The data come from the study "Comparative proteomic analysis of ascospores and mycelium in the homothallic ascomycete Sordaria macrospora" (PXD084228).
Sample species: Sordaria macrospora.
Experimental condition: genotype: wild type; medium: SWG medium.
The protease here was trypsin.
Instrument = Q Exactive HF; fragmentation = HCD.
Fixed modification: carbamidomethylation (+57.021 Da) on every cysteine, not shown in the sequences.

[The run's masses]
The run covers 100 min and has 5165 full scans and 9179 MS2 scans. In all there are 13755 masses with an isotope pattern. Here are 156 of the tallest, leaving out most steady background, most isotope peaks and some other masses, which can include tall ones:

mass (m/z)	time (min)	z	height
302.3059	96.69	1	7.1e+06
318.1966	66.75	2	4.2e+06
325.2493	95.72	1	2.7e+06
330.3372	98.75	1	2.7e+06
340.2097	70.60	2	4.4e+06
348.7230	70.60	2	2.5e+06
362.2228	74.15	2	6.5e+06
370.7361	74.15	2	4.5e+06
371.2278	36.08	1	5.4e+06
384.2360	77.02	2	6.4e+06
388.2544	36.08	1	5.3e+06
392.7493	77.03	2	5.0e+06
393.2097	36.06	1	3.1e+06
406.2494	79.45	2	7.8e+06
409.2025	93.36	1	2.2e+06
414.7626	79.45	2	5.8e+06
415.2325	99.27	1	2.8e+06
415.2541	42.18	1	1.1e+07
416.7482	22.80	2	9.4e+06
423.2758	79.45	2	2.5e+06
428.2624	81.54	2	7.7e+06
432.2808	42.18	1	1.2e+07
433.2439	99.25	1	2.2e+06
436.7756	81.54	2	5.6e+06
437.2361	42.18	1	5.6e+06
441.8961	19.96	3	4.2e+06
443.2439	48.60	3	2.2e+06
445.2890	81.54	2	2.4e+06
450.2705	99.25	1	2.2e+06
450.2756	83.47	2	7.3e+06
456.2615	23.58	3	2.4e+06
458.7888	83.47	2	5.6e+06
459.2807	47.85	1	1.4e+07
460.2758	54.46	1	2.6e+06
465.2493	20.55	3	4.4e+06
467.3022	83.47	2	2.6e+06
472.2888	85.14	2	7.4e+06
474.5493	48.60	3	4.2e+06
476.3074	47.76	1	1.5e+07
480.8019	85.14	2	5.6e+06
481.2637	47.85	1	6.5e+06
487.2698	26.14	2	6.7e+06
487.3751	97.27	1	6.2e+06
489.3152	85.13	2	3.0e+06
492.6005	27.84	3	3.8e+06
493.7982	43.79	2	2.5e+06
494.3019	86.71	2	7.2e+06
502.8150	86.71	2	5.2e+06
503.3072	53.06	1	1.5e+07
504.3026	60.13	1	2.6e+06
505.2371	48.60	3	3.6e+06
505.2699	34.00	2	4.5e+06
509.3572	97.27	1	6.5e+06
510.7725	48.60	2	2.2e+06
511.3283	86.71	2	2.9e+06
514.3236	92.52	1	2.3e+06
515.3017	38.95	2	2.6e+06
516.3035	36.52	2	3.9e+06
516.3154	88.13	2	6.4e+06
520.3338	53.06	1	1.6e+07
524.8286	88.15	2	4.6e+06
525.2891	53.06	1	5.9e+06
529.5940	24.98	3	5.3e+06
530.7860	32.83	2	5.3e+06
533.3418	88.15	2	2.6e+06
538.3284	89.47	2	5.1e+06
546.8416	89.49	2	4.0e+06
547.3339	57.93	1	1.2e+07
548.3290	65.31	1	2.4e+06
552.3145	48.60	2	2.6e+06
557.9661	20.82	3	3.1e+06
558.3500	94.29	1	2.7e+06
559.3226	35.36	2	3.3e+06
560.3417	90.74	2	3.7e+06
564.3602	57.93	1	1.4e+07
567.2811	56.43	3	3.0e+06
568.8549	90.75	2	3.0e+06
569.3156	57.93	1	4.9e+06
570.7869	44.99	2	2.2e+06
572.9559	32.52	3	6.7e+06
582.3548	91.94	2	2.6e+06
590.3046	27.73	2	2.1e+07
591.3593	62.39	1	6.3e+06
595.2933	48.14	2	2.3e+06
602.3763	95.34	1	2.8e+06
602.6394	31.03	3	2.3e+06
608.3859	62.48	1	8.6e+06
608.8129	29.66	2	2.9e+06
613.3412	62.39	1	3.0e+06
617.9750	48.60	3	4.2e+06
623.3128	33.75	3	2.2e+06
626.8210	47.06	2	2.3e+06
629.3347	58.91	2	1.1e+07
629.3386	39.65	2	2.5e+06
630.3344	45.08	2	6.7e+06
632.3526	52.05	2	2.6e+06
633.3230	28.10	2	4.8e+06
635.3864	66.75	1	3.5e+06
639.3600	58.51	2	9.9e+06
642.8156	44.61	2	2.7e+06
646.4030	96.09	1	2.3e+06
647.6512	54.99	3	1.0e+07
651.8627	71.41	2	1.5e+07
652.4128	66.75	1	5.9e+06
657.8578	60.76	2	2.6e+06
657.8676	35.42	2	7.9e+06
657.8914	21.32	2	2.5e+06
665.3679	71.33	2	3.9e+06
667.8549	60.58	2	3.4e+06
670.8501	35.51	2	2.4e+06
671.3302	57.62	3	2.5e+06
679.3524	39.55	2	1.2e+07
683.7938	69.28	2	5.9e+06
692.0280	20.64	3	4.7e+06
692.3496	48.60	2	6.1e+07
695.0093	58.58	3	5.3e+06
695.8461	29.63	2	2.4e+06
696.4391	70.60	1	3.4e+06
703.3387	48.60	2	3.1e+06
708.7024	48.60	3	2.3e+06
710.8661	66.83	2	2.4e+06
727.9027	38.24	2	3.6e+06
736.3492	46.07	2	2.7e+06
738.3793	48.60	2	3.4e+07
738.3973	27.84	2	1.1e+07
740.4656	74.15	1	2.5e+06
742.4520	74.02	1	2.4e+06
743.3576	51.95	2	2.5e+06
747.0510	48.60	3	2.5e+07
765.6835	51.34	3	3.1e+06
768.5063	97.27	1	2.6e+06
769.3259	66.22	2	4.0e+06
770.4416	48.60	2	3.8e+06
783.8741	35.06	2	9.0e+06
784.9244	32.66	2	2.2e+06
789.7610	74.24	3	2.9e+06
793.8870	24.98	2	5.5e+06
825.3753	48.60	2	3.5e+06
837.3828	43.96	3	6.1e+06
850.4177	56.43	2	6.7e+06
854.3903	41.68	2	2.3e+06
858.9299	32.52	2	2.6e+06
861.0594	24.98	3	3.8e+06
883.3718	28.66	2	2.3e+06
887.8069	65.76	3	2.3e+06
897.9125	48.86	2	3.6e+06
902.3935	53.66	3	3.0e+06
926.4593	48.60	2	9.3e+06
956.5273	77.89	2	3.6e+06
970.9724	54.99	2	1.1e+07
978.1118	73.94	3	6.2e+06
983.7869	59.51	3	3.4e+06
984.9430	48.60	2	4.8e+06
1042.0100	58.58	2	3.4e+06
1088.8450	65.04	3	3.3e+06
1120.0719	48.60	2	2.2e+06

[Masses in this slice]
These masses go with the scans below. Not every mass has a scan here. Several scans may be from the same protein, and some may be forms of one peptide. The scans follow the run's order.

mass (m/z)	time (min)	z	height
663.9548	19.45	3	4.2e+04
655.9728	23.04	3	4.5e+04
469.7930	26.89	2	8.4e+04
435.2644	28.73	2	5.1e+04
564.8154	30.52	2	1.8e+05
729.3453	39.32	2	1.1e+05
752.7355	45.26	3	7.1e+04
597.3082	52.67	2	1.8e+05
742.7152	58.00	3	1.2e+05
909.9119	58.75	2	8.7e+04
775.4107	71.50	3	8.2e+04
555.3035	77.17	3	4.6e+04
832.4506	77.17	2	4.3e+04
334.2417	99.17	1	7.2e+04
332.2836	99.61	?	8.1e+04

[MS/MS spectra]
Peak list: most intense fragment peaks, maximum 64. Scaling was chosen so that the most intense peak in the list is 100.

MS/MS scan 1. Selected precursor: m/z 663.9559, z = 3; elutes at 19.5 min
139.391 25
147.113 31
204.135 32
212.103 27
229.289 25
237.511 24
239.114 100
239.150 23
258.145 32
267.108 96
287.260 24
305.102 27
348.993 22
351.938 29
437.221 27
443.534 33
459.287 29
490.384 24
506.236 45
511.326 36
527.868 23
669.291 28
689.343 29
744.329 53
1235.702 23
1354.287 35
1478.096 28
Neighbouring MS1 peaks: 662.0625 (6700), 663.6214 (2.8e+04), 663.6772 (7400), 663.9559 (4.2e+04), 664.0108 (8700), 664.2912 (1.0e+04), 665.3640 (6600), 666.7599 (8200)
What it could be:
1. HEAVSYGPNDDDDDAIQK via the M+1 peak (90%)
Source protein: DNA-directed RNA polymerase subunit (SMACR_02360, A0A8S8ZYT4)
Labelled peaks: y1 (147.113), y4 (459.287), y6 (689.343), b2 (267.108), b4 (437.221), b7 (744.329), y2-NH3 (258.145), b5-H2O (506.236), b6-H2O (669.291), a2 (239.114), internal PN (212.103)

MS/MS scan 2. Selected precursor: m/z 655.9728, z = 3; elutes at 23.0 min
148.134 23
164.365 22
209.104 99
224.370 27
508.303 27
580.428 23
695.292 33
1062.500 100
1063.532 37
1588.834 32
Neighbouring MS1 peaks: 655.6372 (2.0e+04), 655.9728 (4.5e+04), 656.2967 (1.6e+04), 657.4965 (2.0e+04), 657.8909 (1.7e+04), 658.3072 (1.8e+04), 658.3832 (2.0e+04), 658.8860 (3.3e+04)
What it could be:
1. AHQWGDHAPEEGQVTFR via the M+1 peak (60%)
Source protein: DNA-directed RNA polymerase subunit (SMACR_02360, A0A8S8ZYT4), if the peptide is right
Labelled peaks: y9 (1062.500), b2 (209.104), b6 (695.292)

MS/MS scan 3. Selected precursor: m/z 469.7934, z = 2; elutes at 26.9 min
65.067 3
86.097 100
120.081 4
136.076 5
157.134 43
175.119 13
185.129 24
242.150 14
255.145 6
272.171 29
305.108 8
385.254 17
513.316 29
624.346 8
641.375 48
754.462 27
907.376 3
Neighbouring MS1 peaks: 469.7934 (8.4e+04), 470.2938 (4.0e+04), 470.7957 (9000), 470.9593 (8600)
What it could be:
1. ALIQQIPR (99%)
Source protein: DNA-directed RNA polymerase subunit (SMACR_02360, A0A8S8ZYT4)
Labelled peaks: y1 (175.119), y2 (272.171), y3 (385.254), y4 (513.316), y5 (641.375), y6 (754.462), b2 (185.129), y2-NH3 (255.145), y5-NH3 (624.346), a2 (157.134), internal IQ (242.150), immonium L/I (86.097)

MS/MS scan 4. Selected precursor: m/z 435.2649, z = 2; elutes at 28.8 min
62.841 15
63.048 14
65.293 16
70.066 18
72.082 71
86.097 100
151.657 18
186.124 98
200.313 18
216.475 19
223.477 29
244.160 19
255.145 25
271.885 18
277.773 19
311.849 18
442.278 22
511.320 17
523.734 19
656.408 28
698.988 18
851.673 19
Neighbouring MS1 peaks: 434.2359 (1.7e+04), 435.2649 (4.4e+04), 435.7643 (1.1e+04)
What it could be:
1. NVTLGIPR (55%)
Source protein: DNA-directed RNA polymerase subunit (SMACR_02360, A0A8S8ZYT4), if the peptide is right
Labelled peaks: y4 (442.278), y6 (656.408), y2-NH3 (255.145), a2 (186.124), immonium P (70.066), immonium V (72.082), immonium L/I (86.097)

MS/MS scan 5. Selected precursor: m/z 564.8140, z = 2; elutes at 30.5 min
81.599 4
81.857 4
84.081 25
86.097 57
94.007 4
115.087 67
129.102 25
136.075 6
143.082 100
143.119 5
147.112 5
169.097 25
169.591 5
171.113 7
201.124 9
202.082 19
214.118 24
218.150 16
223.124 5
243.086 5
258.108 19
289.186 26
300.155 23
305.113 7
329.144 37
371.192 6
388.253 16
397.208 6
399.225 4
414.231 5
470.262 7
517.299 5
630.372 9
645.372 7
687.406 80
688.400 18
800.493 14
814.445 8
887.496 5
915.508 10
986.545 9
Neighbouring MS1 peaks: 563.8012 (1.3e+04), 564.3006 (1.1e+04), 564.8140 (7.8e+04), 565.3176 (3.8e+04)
What it could be:
1. AAADIGLEVAAK (90%)
Source protein: DNA-directed RNA polymerase subunit (SMACR_02360, A0A8S8ZYT4)
Labelled peaks: y1 (147.112), y2 (218.150), y3 (289.186), y4 (388.253), y5 (517.299), y6 (630.372), y7 (687.406), y8 (800.493), y9 (915.508), y10 (986.545), b2 (143.082), b3 (214.118), b4 (329.144), y1-H2O (129.102), y2-NH3 (201.124), a2 (115.087), internal IG-CO (143.119), internal IG (171.113), internal AAD (258.108), internal ADI (300.155), internal AADI (371.192), internal DIGL (399.225), immonium K-NH3 (84.081), immonium L/I (86.097)

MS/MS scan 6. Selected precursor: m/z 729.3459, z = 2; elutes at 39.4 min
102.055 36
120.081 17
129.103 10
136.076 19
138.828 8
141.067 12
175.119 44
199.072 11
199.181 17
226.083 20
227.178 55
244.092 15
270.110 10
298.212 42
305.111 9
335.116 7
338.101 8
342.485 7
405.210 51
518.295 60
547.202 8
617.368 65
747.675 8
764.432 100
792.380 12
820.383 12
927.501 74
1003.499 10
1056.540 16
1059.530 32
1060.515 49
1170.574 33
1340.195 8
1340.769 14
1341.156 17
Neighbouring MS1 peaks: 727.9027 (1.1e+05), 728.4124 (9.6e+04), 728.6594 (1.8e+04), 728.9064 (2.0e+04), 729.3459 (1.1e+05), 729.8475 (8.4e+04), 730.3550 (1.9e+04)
What it could be:
1. ASENEYFVITER (99%)
Source protein: leucine--tRNA ligase (SMACR_08166, A0A8S8ZKG9)
Labelled peaks: y1 (175.119), y3 (405.210), y4 (518.295), y5 (617.368), y6 (764.432), y7 (927.501), y8 (1056.540), y9 (1170.574), b2-H2O (141.067), b3-H2O (270.110), internal EN-H2O (226.083), internal EN (244.092), immonium E (102.055), immonium F (120.081), immonium Y (136.076)

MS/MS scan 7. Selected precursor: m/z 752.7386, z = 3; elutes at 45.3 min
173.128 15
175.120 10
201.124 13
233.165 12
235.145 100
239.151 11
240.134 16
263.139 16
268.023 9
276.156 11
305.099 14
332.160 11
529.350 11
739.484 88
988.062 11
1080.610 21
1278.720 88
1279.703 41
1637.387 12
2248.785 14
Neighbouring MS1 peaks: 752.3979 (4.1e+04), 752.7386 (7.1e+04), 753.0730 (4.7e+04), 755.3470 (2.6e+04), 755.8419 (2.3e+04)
What it could be:
1. YVSLEEQKPTPEDPLLLQR via the M+1 peak (90%)
Source protein: DNA-directed RNA polymerase subunit (SMACR_02360, A0A8S8ZYT4)
Labelled peaks: y1 (175.120), y4 (529.350), y6 (739.484), y9 (1080.610), y11 (1278.720), b2 (263.139), b3-H2O (332.160), a2 (235.145), internal SL-CO (173.128), internal SL (201.124)

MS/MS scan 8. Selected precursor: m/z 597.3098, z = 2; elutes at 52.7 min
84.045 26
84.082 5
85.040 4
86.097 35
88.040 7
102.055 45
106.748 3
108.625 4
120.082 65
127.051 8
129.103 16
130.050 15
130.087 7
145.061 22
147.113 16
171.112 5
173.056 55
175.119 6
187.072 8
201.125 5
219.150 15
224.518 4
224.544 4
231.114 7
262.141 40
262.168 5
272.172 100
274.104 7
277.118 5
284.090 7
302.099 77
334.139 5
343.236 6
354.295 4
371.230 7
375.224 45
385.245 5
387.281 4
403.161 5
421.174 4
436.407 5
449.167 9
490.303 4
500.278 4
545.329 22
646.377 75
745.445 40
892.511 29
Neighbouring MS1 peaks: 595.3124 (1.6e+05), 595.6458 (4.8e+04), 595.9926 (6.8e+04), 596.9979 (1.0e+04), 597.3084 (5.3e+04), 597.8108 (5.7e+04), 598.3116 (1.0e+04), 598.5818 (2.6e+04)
What it could be:
1. DGEFVTGILDK (99%)
Source protein: DNA-directed RNA polymerase subunit (SMACR_02360, A0A8S8ZYT4)
Labelled peaks: y1 (147.113), y2 (262.141), y3 (375.224), y5 (545.329), y6 (646.377), y7 (745.445), y8 (892.511), b2 (173.056), b3 (302.099), b4 (449.167), y1-H2O (129.103), y1-NH3 (130.087), b3-H2O (284.090), a1 (88.040), a2 (145.061), a3 (274.104), a4 (421.174), internal GI (171.112), internal GE (187.072), internal VT (201.125), internal EF (277.118), internal GEF (334.139), internal VTGI (371.230), internal TGIL (385.245), immonium E-H2O (84.045), immonium K-NH3 (84.082), immonium L/I (86.097), immonium E (102.055), immonium F (120.082)

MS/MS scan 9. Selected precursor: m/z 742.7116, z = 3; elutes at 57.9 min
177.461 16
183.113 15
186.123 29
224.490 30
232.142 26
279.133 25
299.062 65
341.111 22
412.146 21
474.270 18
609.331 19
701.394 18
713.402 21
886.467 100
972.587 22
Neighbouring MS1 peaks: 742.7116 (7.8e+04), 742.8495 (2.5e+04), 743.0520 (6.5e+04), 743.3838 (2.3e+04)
What it could be:
1. GSPVNANLISCNLGQQVLEGR (60%)
Source protein: DNA-directed RNA polymerase subunit (SMACR_02360, A0A8S8ZYT4), if the peptide is right
Labelled peaks: y2 (232.142), y4 (474.270), y6 (701.394), y8 (886.467), internal PVNANL (609.331)

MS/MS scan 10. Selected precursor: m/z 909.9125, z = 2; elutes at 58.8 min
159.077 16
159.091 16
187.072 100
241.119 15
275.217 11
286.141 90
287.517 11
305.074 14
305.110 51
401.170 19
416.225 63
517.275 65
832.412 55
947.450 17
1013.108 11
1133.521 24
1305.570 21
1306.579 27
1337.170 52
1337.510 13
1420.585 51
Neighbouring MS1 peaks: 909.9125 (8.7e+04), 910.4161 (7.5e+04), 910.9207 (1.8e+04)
What it could be:
1. DAVLDGDWDSLDTPSGR (99%)
Source protein: DNA-directed RNA polymerase subunit (SMACR_02360, A0A8S8ZYT4)
Labelled peaks: y4 (416.225), y5 (517.275), y8 (832.412), y9 (947.450), y10 (1133.521), y12 (1305.570), y13 (1420.585), b2 (187.072), b3 (286.141), a2 (159.077), internal LDGD (401.170), immonium W (159.091), y12 M+1 (1306.579)

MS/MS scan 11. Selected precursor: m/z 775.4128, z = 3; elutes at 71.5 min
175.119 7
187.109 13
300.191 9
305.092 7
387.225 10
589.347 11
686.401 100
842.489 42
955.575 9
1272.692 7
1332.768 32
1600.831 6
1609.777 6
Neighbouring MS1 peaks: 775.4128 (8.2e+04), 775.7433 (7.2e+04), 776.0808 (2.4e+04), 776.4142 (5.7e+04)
What it could be:
1. SVISPDPNIETSEIGVPPVFAR (90%)
Source protein: DNA-directed RNA polymerase subunit (SMACR_02360, A0A8S8ZYT4)
Labelled peaks: y1 (175.119), y5 (589.347), y6 (686.401), y8 (842.489), y9 (955.575), y12 (1272.692), b2 (187.109), b3 (300.191), b4 (387.225)

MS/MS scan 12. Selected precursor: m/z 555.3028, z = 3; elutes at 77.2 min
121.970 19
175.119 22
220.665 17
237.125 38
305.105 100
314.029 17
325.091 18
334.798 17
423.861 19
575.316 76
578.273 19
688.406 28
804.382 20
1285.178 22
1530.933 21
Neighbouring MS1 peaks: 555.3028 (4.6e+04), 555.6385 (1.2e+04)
What it could be:
1. TYAIEIADVLATVER (90%)
Source protein: DNA-directed RNA polymerase subunit (SMACR_02360, A0A8S8ZYT4)
Labelled peaks: y1 (175.119), y5 (575.316), y6 (688.406), b5 (578.273), a2 (237.125)

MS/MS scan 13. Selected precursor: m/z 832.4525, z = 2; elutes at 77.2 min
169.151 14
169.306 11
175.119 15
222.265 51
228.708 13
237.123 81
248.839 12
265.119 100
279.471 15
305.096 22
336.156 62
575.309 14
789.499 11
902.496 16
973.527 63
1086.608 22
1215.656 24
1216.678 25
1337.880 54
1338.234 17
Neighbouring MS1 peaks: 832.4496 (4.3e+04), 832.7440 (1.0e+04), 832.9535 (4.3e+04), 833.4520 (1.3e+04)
What it could be:
1. TYAIEIADVLATVER (99%)
Source protein: DNA-directed RNA polymerase subunit (SMACR_02360, A0A8S8ZYT4)
Labelled peaks: y1 (175.119), y5 (575.309), y8 (902.496), y9 (973.527), y10 (1086.608), y11 (1215.656), b2 (265.119), b3 (336.156), a2 (237.123)

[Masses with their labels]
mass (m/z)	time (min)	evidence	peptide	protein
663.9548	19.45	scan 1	HEAVSYGPNDDDDDAIQK via the M+1 peak	DNA-directed RNA polymerase subunit (A0A8S8ZYT4)
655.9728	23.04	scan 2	AHQWGDHAPEEGQVTFR via the M+1 peak (uncertain)	DNA-directed RNA polymerase subunit (A0A8S8ZYT4), if the peptide is right
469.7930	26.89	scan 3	ALIQQIPR	DNA-directed RNA polymerase subunit (A0A8S8ZYT4)
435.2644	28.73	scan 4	NVTLGIPR (uncertain)	DNA-directed RNA polymerase subunit (A0A8S8ZYT4), if the peptide is right
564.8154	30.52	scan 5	AAADIGLEVAAK	DNA-directed RNA polymerase subunit (A0A8S8ZYT4)
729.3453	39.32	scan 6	ASENEYFVITER	leucine--tRNA ligase (A0A8S8ZKG9)
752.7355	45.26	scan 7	YVSLEEQKPTPEDPLLLQR via the M+1 peak	DNA-directed RNA polymerase subunit (A0A8S8ZYT4)
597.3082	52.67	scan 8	DGEFVTGILDK	DNA-directed RNA polymerase subunit (A0A8S8ZYT4)
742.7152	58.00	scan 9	GSPVNANLISCNLGQQVLEGR (uncertain)	DNA-directed RNA polymerase subunit (A0A8S8ZYT4), if the peptide is right
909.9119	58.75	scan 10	DAVLDGDWDSLDTPSGR	DNA-directed RNA polymerase subunit (A0A8S8ZYT4)
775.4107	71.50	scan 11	SVISPDPNIETSEIGVPPVFAR	DNA-directed RNA polymerase subunit (A0A8S8ZYT4)
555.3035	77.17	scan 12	TYAIEIADVLATVER	DNA-directed RNA polymerase subunit (A0A8S8ZYT4)
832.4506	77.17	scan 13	TYAIEIADVLATVER	DNA-directed RNA polymerase subunit (A0A8S8ZYT4)
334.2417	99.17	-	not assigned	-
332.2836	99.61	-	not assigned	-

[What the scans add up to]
- Scans 1, 3, 5, 7, 8, 10, 11, 12 and 13: 8 peptides of DNA-directed RNA polymerase subunit (SMACR_02360, A0A8S8ZYT4). These scans cover residues 507-528, 799-809, 875-905, 1330-1344, 1416-1433, 1529-1536 and 1656-1672 of its 1701 residues. Scans 2, 4 and 9 may belong here too.